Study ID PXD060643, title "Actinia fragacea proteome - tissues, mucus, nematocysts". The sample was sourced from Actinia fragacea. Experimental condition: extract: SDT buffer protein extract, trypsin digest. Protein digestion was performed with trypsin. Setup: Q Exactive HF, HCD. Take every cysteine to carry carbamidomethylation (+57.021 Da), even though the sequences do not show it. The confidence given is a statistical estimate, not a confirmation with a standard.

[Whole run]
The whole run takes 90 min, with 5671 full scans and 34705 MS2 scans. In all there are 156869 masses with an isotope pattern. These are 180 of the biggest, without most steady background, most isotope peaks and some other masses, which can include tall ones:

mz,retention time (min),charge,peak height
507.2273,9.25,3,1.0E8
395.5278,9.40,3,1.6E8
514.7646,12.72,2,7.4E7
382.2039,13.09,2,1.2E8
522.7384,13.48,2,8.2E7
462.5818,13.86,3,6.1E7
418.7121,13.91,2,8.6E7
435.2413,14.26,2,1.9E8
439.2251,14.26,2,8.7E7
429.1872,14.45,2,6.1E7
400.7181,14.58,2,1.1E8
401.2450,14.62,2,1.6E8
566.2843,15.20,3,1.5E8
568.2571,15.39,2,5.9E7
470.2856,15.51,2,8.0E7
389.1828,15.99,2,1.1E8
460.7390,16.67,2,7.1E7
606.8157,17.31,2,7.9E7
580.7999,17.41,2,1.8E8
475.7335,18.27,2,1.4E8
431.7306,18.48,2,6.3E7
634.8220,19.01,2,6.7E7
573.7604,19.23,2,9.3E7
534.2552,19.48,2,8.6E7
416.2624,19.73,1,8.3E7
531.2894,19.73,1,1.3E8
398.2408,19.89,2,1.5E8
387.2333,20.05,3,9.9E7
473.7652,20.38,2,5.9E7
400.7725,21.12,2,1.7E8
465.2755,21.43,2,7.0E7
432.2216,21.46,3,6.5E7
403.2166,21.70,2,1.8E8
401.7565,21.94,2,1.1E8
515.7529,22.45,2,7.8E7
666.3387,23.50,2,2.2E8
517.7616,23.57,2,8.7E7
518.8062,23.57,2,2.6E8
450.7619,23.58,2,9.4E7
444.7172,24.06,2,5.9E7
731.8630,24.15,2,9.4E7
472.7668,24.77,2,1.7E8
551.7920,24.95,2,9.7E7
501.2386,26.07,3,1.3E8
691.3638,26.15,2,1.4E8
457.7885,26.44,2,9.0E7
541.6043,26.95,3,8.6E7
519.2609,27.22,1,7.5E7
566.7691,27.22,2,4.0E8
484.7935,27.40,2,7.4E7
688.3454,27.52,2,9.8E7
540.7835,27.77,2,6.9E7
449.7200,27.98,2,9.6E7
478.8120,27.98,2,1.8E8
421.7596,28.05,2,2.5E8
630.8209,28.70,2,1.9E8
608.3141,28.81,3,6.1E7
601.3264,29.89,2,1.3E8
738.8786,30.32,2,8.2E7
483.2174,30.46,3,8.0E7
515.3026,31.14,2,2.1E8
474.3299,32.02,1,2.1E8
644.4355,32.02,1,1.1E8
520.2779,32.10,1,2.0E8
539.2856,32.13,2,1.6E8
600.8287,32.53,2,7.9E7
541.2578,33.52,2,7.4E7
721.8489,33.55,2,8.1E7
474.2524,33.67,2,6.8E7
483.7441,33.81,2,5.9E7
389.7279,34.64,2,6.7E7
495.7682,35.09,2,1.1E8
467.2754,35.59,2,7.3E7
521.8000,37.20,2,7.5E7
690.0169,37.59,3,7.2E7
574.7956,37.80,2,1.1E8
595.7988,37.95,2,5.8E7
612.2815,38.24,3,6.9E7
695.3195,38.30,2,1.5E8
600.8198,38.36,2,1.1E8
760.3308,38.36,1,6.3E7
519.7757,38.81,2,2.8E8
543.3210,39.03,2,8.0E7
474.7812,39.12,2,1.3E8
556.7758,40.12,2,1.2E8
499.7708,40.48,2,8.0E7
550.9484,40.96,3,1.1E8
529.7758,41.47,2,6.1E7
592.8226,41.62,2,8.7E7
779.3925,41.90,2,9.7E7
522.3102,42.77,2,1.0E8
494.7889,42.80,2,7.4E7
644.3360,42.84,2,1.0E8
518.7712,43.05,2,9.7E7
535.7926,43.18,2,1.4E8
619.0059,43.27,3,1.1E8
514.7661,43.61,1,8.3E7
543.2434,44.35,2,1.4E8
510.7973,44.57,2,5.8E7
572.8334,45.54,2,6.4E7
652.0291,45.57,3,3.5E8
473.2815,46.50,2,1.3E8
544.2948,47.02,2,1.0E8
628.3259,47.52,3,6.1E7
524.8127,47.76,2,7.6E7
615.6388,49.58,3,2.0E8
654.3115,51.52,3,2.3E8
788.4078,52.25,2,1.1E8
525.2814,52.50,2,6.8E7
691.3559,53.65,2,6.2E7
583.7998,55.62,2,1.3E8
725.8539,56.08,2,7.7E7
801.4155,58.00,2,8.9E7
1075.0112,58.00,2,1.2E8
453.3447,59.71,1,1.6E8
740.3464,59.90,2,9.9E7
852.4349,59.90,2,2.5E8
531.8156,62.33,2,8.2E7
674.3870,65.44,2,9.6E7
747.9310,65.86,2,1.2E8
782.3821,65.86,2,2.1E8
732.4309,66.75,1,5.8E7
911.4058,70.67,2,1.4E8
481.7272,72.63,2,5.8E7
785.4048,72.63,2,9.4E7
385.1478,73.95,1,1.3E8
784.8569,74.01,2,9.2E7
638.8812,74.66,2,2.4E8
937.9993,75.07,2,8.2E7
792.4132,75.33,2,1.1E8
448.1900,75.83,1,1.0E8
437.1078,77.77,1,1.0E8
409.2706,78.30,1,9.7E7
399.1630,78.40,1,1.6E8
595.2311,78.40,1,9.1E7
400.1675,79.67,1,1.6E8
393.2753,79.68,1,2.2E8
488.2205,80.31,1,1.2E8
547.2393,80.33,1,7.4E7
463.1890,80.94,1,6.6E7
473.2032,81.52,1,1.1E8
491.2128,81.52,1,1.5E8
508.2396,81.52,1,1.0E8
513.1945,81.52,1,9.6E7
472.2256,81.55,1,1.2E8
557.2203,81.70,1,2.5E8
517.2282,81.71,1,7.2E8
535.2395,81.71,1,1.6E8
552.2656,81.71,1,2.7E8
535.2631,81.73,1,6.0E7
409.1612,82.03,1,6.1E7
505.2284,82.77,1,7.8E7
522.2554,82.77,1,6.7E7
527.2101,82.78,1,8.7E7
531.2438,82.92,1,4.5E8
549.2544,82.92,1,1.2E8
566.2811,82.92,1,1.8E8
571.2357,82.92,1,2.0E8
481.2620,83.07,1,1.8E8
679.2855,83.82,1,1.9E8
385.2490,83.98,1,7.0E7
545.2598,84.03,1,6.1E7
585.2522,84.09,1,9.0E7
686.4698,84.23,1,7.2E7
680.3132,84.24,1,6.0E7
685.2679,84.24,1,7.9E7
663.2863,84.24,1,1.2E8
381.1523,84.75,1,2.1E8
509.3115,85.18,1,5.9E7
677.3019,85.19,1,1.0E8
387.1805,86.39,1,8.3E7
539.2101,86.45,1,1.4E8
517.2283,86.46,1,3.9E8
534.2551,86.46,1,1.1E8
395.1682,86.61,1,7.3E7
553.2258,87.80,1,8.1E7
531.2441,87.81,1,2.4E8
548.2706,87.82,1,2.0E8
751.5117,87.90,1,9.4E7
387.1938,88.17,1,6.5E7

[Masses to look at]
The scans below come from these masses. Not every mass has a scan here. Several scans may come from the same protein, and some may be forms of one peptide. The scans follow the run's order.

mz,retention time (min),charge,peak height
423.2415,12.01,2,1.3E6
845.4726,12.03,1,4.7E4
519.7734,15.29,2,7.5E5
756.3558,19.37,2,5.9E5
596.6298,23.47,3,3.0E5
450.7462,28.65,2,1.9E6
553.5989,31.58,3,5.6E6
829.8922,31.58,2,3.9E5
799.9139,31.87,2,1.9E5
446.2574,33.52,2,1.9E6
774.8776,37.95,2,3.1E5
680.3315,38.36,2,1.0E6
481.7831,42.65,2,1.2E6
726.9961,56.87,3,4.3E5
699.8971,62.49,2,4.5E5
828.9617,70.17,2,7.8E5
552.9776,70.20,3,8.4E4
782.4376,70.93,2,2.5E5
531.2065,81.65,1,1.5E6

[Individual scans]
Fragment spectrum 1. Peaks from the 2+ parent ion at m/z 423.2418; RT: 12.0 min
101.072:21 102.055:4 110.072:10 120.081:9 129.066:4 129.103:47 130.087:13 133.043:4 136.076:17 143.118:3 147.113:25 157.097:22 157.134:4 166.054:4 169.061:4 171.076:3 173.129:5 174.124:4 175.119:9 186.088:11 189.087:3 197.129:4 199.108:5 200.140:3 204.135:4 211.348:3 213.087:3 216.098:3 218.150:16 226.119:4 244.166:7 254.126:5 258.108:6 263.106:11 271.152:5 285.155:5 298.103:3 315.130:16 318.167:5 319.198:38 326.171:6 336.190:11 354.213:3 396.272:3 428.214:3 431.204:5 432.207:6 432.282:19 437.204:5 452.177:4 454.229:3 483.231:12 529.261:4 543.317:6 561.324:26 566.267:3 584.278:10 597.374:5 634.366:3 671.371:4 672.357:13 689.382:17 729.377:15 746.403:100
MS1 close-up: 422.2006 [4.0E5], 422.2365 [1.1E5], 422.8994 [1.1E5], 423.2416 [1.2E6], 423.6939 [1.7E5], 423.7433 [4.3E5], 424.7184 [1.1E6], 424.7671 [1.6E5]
Match: VGQEITAK - very strong
Source protein: Uncharacterized protein LOC116290858 (LOC116290858, A0A6P8HMF3, Actinia tenebrosa)
Fragment ions: imm. Q at 101.072, imm. E at 102.055, a2 at 129.103, y1-NH3 at 130.087, y1 at 147.113, b2 at 157.097, internal GQ at 186.088, y2-H2O at 200.140, y2 at 218.150, internal QE at 258.108, b3 at 285.155, internal GQE at 315.130, y3 at 319.198, y6-H2O(2+) at 336.190, internal GQEI at 428.214, y4 at 432.282, y5-H2O at 543.317, y5 at 561.324, y6-H2O at 671.371, y6-NH3 at 672.357, y6 at 689.382, y7-NH3 at 729.377, y7 at 746.403

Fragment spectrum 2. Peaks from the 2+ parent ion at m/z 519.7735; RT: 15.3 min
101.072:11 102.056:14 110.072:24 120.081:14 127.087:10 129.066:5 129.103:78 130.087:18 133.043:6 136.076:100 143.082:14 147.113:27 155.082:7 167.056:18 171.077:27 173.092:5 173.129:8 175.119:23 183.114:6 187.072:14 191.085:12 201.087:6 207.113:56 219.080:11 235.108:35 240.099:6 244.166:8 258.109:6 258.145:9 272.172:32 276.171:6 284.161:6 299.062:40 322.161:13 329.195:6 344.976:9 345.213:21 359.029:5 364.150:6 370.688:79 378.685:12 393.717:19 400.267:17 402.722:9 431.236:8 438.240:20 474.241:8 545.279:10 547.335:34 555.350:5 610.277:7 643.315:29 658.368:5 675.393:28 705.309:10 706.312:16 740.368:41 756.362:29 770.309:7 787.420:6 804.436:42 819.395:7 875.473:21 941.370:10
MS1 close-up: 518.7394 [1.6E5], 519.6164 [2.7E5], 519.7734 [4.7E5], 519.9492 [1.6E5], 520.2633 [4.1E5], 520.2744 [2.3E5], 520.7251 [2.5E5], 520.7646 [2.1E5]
Match: YAEQFKPR - very strong
Source protein: Testin-like isoform X1 (LOC116301239, A0A6P8IH80, Actinia tenebrosa)
Fragment ions: imm. Q at 101.072, imm. E at 102.056, imm. F at 120.081, imm. Y at 136.076, y1 at 175.119, a2 at 207.113, b2 at 235.108, y2 at 272.172, b3 at 364.150, y6-H2O(2+) at 393.717, y3 at 400.267, y6(2+) at 402.722, y7(2+) at 438.240, y4 at 547.335, y5-NH3 at 658.368, y5 at 675.393, y6 at 804.436, y7 at 875.473

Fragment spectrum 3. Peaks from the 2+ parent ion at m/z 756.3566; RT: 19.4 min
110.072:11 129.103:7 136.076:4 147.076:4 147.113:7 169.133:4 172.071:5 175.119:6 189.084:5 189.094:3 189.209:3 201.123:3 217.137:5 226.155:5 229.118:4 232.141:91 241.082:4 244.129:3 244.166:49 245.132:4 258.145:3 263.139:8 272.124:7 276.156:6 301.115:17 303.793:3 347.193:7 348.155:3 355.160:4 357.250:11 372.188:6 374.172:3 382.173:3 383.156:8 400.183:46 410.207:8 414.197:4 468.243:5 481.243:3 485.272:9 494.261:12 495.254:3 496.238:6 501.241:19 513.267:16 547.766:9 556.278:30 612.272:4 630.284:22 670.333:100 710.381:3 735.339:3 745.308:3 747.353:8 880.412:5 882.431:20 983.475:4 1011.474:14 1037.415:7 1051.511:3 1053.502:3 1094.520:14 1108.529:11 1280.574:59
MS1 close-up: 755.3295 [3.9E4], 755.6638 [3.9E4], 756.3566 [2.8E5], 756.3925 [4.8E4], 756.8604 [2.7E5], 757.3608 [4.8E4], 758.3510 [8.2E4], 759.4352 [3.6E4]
Match: GDVEPIRDEGPDGR - very strong
Source protein: Uncharacterized protein LOC116305851 isoform X1 (LOC116305851, A0A6P8IWC8, Actinia tenebrosa)
Fragment ions: y1 at 175.119, internal VE-CO at 201.123, internal VE at 229.118, y2 at 232.141, a3 at 244.129, b3 at 272.124, b4-H2O at 383.156, y5 at 501.241, y10-NH3(2+) at 547.766, y10(2+) at 556.278, y6-H2O at 612.272, y6 at 630.284, y12(2+) at 670.333, y7 at 745.308, prec-H2O(2+) at 747.353, b8 at 882.431, a9 at 983.475, b9 at 1011.474, y10-NH3 at 1094.520, b12 at 1280.574

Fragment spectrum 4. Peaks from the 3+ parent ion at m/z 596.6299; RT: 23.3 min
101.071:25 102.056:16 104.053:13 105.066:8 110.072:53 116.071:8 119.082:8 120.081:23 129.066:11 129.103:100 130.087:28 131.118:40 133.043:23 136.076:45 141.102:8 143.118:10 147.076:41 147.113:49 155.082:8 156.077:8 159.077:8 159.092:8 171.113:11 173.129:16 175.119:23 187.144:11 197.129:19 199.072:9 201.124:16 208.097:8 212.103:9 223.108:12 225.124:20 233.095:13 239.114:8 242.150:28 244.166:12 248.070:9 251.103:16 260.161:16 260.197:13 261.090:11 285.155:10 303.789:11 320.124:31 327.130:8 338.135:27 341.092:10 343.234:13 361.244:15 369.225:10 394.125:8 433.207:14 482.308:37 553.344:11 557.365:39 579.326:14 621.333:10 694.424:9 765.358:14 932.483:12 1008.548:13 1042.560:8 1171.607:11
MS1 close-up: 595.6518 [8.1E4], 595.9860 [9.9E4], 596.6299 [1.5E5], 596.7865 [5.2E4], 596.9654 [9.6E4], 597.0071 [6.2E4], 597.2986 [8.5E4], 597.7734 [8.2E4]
Match: LQQSCYGEQHPVTLK - very strong
Source protein: Uncharacterized protein LOC116294899 (LOC116294899, A0A6P8HT91, Actinia tenebrosa)
Fragment ions: imm. Q at 101.071, imm. E at 102.056, imm. H at 110.072, y1-H2O at 129.103, y1-NH3 at 130.087, imm. C(cam) at 133.043, imm. Y at 136.076, y1 at 147.113, b2-NH3 at 225.124, b2 at 242.150, y2 at 260.197, y3-H2O at 343.234, y3 at 361.244, y5 at 557.365, y6 at 694.424, y13-NH3(2+) at 765.358, y9 at 1008.548, y10 at 1171.607

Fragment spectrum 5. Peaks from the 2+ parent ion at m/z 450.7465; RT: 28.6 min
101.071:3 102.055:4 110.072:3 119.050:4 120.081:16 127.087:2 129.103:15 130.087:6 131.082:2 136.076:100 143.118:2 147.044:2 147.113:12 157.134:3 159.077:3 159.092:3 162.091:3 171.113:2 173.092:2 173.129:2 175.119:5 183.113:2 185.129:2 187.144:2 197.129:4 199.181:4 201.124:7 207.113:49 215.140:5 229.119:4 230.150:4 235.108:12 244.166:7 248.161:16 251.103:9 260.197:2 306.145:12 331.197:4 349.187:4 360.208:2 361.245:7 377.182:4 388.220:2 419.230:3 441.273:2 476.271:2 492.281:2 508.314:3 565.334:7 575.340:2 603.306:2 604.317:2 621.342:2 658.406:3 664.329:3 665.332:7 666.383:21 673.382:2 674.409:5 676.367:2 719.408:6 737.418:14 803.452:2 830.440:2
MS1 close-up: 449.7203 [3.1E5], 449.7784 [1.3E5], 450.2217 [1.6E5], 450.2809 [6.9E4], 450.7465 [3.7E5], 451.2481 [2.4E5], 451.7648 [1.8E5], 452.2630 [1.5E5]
Match: YATGFITK - very strong
Source protein: Uncharacterized protein LOC116290858 (LOC116290858, A0A6P8HMF3, Actinia tenebrosa)
Fragment ions: imm. F at 120.081, y1-H2O at 129.103, y1-NH3 at 130.087, internal TG-CO at 131.082, imm. Y at 136.076, y1 at 147.113, internal TG at 159.077, internal AT at 173.092, internal IT-CO at 187.144, internal IT-H2O at 197.129, a2 at 207.113, internal IT at 215.140, y2-H2O at 230.150, b2 at 235.108, y2 at 248.161, internal TGF at 306.145, y7-H2O(2+) at 360.208, y3 at 361.245, internal ATGF at 377.182, internal TGFI at 419.230, y4 at 508.314, y5 at 565.334, y6 at 666.383, y7-H2O at 719.408, y7 at 737.418

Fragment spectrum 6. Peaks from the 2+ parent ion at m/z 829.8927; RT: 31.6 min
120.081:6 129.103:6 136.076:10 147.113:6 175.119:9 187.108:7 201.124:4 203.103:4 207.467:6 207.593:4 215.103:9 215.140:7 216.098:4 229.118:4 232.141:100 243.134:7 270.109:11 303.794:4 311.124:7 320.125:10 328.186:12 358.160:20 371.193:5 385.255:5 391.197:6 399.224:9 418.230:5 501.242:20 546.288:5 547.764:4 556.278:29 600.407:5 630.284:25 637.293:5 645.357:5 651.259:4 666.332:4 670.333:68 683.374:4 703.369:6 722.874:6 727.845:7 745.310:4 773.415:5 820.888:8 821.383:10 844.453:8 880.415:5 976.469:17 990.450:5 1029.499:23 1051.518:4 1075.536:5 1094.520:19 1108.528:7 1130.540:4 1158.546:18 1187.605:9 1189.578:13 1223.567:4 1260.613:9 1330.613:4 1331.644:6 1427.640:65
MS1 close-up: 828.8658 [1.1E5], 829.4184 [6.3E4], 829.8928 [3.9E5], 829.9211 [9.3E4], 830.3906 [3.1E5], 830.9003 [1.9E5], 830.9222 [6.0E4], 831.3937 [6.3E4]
Relative to scan 3, the neutral mass is about 147.07 Da heavier. Recurring here: scan 3's y1, y2, y5, y6, y7, y10(2+) and y12(2+). Shifted by that mass: that scan's b8 to 1029.499 (b9 here), b9 to 1158.546 (b10 here), b12 to 1427.640 (b13 here).
Match: FGDVEPIRDEGPDGR - very strong
Source protein: Uncharacterized protein LOC116305851 isoform X1 (LOC116305851, A0A6P8IWC8, Actinia tenebrosa)
Fragment ions: imm. F at 120.081, y1 at 175.119, internal DV-CO at 187.108, internal VE-CO at 201.124, internal DV at 215.103, internal VE at 229.118, y2 at 232.141, internal GPD at 270.109, b3 at 320.125, y5 at 501.242, y10-NH3(2+) at 547.764, y10(2+) at 556.278, y6 at 630.284, y12(2+) at 670.333, y13(2+) at 727.845, y7 at 745.310, prec-H2O(2+) at 820.888, prec-NH3(2+) at 821.383, b9 at 1029.499, y10-NH3 at 1094.520, a10 at 1130.540, b10 at 1158.546, y11-NH3 at 1223.567, b13 at 1427.640

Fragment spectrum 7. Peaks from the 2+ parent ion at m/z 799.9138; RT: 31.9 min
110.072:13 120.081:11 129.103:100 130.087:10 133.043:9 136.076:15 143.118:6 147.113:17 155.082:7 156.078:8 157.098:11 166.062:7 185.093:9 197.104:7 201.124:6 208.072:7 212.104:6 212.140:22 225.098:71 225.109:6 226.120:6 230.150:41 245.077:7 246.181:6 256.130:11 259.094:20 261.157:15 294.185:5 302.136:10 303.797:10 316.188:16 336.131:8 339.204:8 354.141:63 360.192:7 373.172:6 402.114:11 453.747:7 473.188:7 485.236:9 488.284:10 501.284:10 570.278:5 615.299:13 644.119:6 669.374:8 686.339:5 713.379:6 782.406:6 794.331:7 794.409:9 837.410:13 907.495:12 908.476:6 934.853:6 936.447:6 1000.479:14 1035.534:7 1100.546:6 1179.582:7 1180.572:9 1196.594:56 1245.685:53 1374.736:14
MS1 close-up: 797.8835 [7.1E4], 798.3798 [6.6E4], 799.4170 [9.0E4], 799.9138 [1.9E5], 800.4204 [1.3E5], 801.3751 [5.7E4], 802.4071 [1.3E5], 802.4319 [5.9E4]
Match: SHEPLQITCTSVVK - very strong
Source protein: FERM, ARHGEF and pleckstrin domain-containing protein 1-like (LOC116291639, A0A6P8HFU6, Actinia tenebrosa)
Fragment ions: imm. H at 110.072, y1-H2O at 129.103, y1-NH3 at 130.087, imm. C(cam) at 133.043, y1 at 147.113, a2 at 197.104, b2 at 225.098, y2 at 246.181, b3-H2O at 336.131, internal PLQ at 339.204, b3 at 354.141, y7 at 794.409, y8 at 907.495, y9 at 1035.534, y11 at 1245.685, y12 at 1374.736

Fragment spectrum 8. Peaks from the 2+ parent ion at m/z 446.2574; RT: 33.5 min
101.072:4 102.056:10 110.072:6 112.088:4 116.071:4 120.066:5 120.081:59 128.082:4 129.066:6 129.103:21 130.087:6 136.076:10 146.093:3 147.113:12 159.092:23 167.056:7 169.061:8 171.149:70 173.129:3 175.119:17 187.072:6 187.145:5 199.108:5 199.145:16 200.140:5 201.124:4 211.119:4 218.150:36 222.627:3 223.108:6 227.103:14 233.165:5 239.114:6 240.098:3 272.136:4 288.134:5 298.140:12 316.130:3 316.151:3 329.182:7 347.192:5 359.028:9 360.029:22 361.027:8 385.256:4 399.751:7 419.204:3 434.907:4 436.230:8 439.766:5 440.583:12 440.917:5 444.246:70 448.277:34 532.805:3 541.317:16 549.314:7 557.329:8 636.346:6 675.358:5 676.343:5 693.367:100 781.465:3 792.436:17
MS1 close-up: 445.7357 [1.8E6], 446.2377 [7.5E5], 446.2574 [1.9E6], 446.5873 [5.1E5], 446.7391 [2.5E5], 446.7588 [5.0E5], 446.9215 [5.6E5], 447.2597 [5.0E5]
Match: VVGSLFNR - very strong
Source protein: Testin-like isoform X1 (LOC116301239, A0A6P8IH80, Actinia tenebrosa)
Fragment ions: imm. R-NH3 at 112.088, imm. F at 120.081, a2 at 171.149, internal SL-CO at 173.129, y1 at 175.119, b2 at 199.145, internal SL at 201.124, y2-NH3 at 272.136, y3-NH3 at 419.204, y3 at 436.230, y4 at 549.314, y5 at 636.346, y6-H2O at 675.358, y6-NH3 at 676.343, y6 at 693.367, y7 at 792.436

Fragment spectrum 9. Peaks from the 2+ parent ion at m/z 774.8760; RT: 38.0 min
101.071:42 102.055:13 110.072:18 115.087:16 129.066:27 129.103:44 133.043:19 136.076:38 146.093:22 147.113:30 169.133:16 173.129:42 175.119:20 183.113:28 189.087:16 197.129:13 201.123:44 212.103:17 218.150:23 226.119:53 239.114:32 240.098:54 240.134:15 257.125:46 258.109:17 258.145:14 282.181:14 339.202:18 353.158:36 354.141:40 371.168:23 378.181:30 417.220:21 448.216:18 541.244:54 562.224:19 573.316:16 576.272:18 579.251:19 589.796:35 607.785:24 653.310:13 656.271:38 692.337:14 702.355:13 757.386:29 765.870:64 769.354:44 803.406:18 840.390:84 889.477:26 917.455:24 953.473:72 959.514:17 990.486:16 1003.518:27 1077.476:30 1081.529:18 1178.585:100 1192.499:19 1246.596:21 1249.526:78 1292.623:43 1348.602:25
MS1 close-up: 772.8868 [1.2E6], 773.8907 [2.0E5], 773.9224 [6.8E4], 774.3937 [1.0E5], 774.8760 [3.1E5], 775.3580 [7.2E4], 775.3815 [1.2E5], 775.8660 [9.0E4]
Match: QQNPQLALDYCAK - very strong
Source protein: Uncharacterized protein LOC116294899 (LOC116294899, A0A6P8HT91, Actinia tenebrosa)
Fragment ions: a1 at 101.071, y1-H2O at 129.103, imm. C(cam) at 133.043, imm. Y at 136.076, y1 at 147.113, y2-NH3 at 201.123, internal NP at 212.103, y2 at 218.150, internal PQ at 226.119, b2-H2O at 239.114, b2-NH3 at 240.098, b2 at 257.125, internal PQL at 339.202, b3-H2O at 353.158, b3-NH3 at 354.141, b3 at 371.168, y3 at 378.181, y4 at 541.244, b5-NH3 at 579.251, y10(2+) at 589.796, y5 at 656.271, b6-NH3 at 692.337, prec-H2O(2+) at 765.870, y6 at 769.354, y7 at 840.390, y8 at 953.473, y9 at 1081.529, y10 at 1178.585, y11 at 1292.623

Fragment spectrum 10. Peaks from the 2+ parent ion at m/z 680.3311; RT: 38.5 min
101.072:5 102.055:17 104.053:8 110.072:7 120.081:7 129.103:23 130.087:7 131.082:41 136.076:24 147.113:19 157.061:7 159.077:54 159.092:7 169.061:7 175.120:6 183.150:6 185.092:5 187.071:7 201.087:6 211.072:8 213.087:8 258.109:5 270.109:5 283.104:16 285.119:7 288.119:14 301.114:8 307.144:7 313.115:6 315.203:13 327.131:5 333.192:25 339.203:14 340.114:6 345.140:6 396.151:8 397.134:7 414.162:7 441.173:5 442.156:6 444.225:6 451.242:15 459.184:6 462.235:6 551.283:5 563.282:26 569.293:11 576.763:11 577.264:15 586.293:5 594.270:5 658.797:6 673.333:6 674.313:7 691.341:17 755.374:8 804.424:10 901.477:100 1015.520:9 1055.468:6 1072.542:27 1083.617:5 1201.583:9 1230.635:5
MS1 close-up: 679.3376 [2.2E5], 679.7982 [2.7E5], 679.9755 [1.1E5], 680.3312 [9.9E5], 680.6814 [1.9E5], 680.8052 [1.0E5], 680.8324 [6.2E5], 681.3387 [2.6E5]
Match: SAEGNPLQTEWK - very strong
Source protein: Uncharacterized protein LOC116305851 isoform X1 (LOC116305851, A0A6P8IWC8, Actinia tenebrosa)
Fragment ions: imm. Q at 101.072, imm. E at 102.055, y1-H2O at 129.103, y1-NH3 at 130.087, a2 at 131.082, y1 at 147.113, b2 at 159.077, imm. W at 159.092, internal EG-H2O at 169.061, internal EG at 187.071, internal AE at 201.087, internal AEG at 258.109, b3-H2O at 270.109, internal EGN-H2O at 283.104, b3 at 288.119, internal EGN at 301.114, b4-H2O at 327.131, y2 at 333.192, internal PLQ at 339.203, b4 at 345.140, b5-H2O at 441.173, b5-NH3 at 442.156, y3-H2O at 444.225, y7(2+) at 451.242, b5 at 459.184, y3 at 462.235, y4 at 563.282, internal PLQTE at 569.293, y5-H2O at 673.333, y5-NH3 at 674.313, y5 at 691.341, internal PLQTEW at 755.374, y6 at 804.424, y7 at 901.477, y8 at 1015.520, y9 at 1072.542, y10 at 1201.583

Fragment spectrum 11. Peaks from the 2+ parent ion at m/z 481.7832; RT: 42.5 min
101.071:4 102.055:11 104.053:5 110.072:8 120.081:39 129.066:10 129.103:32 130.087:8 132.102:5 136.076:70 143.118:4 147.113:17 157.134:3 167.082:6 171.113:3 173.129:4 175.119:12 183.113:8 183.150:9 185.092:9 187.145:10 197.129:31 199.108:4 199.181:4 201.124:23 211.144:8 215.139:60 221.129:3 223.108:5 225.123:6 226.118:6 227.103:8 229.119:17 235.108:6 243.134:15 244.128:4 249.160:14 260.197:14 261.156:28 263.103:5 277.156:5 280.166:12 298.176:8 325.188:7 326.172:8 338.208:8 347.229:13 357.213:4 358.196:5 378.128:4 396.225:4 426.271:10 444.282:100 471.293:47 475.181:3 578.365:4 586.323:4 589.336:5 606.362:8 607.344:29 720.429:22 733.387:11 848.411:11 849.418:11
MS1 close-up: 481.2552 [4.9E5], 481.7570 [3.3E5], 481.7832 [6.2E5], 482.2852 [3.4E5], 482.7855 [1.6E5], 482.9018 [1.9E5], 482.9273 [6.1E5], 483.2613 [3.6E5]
Match: EILYPSLK - very strong
Source protein: Peroxin-19 (LOC116295306, A0A6P8HUJ7, Actinia tenebrosa)
Fragment ions: a1 at 102.055, y1-H2O at 129.103, y1-NH3 at 130.087, imm. Y at 136.076, y1 at 147.113, internal PS-H2O at 167.082, internal SL-CO at 173.129, internal SL-H2O at 183.113, internal PS at 185.092, internal SL at 201.124, a2 at 215.139, b2-H2O at 225.123, b2 at 243.134, internal LY-CO at 249.160, y2 at 260.197, internal LY at 277.156, internal PSL-H2O at 280.166, internal PSL at 298.176, b3-H2O at 338.208, y3 at 347.229, y4-H2O at 426.271, y4 at 444.282, y5-H2O at 589.336, y5 at 607.344, y6 at 720.429

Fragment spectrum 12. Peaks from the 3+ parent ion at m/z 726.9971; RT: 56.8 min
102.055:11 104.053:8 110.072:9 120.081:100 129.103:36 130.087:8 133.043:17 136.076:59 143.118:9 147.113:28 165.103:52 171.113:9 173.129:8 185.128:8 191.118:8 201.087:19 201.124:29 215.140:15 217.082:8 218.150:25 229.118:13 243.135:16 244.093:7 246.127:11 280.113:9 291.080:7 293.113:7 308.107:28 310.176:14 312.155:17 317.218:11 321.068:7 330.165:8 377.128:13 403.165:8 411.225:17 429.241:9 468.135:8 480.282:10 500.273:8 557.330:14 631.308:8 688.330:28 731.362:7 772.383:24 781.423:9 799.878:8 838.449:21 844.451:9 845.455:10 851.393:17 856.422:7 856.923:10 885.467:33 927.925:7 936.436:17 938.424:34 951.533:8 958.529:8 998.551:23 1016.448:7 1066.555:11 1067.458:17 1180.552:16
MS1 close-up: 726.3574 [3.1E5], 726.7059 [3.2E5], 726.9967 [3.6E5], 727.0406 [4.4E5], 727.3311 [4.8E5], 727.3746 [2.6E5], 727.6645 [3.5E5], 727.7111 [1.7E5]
Match: FCCLECDKDLGGMLYVAK - very strong
Source protein: Testin-like isoform X1 (LOC116301239, A0A6P8IH80, Actinia tenebrosa)
Fragment ions: imm. E at 102.055, imm. M at 104.053, imm. F at 120.081, y1-H2O at 129.103, y1-NH3 at 130.087, imm. C(cam) at 133.043, imm. Y at 136.076, y1 at 147.113, y2-NH3 at 201.124, y2 at 218.150, a2 at 280.113, b2 at 308.107, y3 at 317.218, internal CLE at 403.165, b3 at 468.135, y4 at 480.282, y7 at 781.423, y14(2+) at 799.878, y8 at 838.449, y15(2+) at 856.422, y15(2+) M+1 at 856.923, y16-NH3(2+) at 927.925, y16(2+) at 936.436, y9 at 951.533, y17(2+) at 1016.448, y10 at 1066.555

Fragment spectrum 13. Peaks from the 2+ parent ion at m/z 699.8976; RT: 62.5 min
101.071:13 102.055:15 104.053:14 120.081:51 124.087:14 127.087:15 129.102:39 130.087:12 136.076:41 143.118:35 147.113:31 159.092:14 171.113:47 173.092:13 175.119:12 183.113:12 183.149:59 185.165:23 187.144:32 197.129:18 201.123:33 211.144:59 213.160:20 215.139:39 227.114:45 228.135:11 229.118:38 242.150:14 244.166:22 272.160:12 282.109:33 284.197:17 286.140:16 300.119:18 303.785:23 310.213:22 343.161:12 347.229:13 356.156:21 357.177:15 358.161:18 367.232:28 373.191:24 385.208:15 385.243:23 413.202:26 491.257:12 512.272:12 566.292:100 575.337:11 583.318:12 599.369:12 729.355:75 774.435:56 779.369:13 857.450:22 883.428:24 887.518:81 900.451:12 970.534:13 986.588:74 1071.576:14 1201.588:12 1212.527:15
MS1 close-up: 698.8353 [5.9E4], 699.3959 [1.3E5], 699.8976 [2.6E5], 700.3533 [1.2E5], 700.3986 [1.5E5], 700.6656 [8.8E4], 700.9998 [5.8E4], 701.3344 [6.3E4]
Match: DSPIVLAQVESLK - very strong
Source protein: Dynactin subunit 1-like (LOC116302248, A0A6P8IKZ8, Actinia tenebrosa)
Fragment ions: imm. Q at 101.071, imm. E at 102.055, y1-H2O at 129.102, y1-NH3 at 130.087, y1 at 147.113, b3-H2O at 282.109, internal VLA at 284.197, b3 at 300.119, internal PIV at 310.213, y3 at 347.229, internal QVE at 357.177, a4 at 385.208, b4 at 413.202, b5 at 512.272, y5 at 575.337, y7 at 774.435, y8 at 887.518, y9 at 986.588

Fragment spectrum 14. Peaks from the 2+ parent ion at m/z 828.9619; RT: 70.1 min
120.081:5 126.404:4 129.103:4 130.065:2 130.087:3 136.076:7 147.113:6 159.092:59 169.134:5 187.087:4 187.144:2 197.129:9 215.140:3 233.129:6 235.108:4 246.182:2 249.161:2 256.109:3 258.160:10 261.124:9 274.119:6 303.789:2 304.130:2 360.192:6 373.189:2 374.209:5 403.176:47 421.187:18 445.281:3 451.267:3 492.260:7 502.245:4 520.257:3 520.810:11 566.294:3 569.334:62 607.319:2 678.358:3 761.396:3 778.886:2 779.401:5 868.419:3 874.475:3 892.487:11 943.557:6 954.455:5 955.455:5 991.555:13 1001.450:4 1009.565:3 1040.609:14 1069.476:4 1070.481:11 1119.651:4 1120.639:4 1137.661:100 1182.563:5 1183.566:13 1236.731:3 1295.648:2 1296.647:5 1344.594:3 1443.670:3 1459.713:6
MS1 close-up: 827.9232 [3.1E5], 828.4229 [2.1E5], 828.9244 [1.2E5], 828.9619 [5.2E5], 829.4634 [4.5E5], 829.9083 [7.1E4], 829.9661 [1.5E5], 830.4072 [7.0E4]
Match: FSWVPPGLNQATLVK - very strong
Source protein: Testin-like isoform X1 (LOC116301239, A0A6P8IH80, Actinia tenebrosa)
Fragment ions: imm. F at 120.081, y1-H2O at 129.103, y1-NH3 at 130.087, y1 at 147.113, imm. W at 159.092, internal VP-CO at 169.134, internal TL-CO at 187.144, internal VP at 197.129, internal TL at 215.140, b2 at 235.108, y2 at 246.182, internal SW-H2O at 256.109, internal SW at 274.119, internal SWV at 373.189, b3-H2O at 403.176, b3 at 421.187, a4 at 492.260, b4-H2O at 502.245, b4 at 520.257, y10(2+) at 520.810, y11(2+) at 569.334, internal PPGLNQ at 607.319, y9 at 943.557, y10 at 1040.609, y11-H2O at 1119.651, y11-NH3 at 1120.639, y11 at 1137.661, y12 at 1236.731

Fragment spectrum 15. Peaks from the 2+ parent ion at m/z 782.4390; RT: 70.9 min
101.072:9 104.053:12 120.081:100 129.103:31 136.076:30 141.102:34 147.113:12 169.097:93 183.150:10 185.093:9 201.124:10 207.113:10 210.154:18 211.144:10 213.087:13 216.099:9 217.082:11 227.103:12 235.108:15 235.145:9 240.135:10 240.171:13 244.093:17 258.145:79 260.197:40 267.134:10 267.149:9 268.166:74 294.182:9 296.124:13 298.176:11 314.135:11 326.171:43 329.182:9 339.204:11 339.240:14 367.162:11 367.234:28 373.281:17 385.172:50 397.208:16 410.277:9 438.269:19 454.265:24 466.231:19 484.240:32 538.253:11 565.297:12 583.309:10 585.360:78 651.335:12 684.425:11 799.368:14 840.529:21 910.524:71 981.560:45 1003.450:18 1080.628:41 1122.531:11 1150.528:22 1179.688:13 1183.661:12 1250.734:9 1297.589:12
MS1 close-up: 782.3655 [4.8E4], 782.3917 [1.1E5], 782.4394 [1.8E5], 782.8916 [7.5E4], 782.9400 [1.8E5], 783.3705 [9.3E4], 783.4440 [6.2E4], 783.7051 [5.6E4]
Match: no confident match

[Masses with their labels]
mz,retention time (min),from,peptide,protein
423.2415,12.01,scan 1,VGQEITAK,Uncharacterized protein LOC116290858 (A0A6P8HMF3)
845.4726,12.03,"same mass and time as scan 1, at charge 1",VGQEITAK,Uncharacterized protein LOC116290858 (A0A6P8HMF3)
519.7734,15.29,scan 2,YAEQFKPR,Testin-like isoform X1 (A0A6P8IH80)
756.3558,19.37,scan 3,GDVEPIRDEGPDGR,Uncharacterized protein LOC116305851 isoform X1 (A0A6P8IWC8)
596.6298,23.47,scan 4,LQQSCYGEQHPVTLK,Uncharacterized protein LOC116294899 (A0A6P8HT91)
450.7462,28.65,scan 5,YATGFITK,Uncharacterized protein LOC116290858 (A0A6P8HMF3)
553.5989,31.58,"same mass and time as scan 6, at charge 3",FGDVEPIRDEGPDGR,Uncharacterized protein LOC116305851 isoform X1 (A0A6P8IWC8)
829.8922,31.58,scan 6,FGDVEPIRDEGPDGR,Uncharacterized protein LOC116305851 isoform X1 (A0A6P8IWC8)
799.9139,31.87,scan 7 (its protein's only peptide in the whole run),SHEPLQITCTSVVK,"FERM, ARHGEF and pleckstrin domain-containing protein 1-like (A0A6P8HFU6) (rests on one peptide)"
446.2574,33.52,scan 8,VVGSLFNR,Testin-like isoform X1 (A0A6P8IH80)
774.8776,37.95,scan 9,QQNPQLALDYCAK,Uncharacterized protein LOC116294899 (A0A6P8HT91)
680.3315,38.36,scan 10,SAEGNPLQTEWK,Uncharacterized protein LOC116305851 isoform X1 (A0A6P8IWC8)
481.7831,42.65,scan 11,EILYPSLK,Peroxin-19 (A0A6P8HUJ7)
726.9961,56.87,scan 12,FCCLECDKDLGGMLYVAK,Testin-like isoform X1 (A0A6P8IH80)
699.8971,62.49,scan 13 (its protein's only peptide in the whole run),DSPIVLAQVESLK,Dynactin subunit 1-like (A0A6P8IKZ8) (rests on one peptide)
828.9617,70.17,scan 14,FSWVPPGLNQATLVK,Testin-like isoform X1 (A0A6P8IH80)
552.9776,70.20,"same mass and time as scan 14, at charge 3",FSWVPPGLNQATLVK,Testin-like isoform X1 (A0A6P8IH80)
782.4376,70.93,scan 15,unlabelled,-
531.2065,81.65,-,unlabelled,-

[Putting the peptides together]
- Scans 1 and 5: 2 peptides of Uncharacterized protein LOC116290858 (LOC116290858, A0A6P8HMF3, Actinia tenebrosa). These scans cover residues 84-91 and 95-102 of its 316 residues.
- Scans 2, 8, 12 and 14: 4 peptides of Testin-like isoform X1 (LOC116301239, A0A6P8IH80, Actinia tenebrosa). These scans cover residues 76-83, 112-126, 262-269 and 295-312 of its 393 residues.
- Scans 3, 6 and 10: 3 peptides of Uncharacterized protein LOC116305851 isoform X1 (LOC116305851, A0A6P8IWC8, Actinia tenebrosa). These scans cover residues 51-65 and 250-261 of its 409 residues.
- Scans 4 and 9: 2 peptides of Uncharacterized protein LOC116294899 (LOC116294899, A0A6P8HT91, Actinia tenebrosa). These scans cover residues 213-225 and 229-243 of its 405 residues.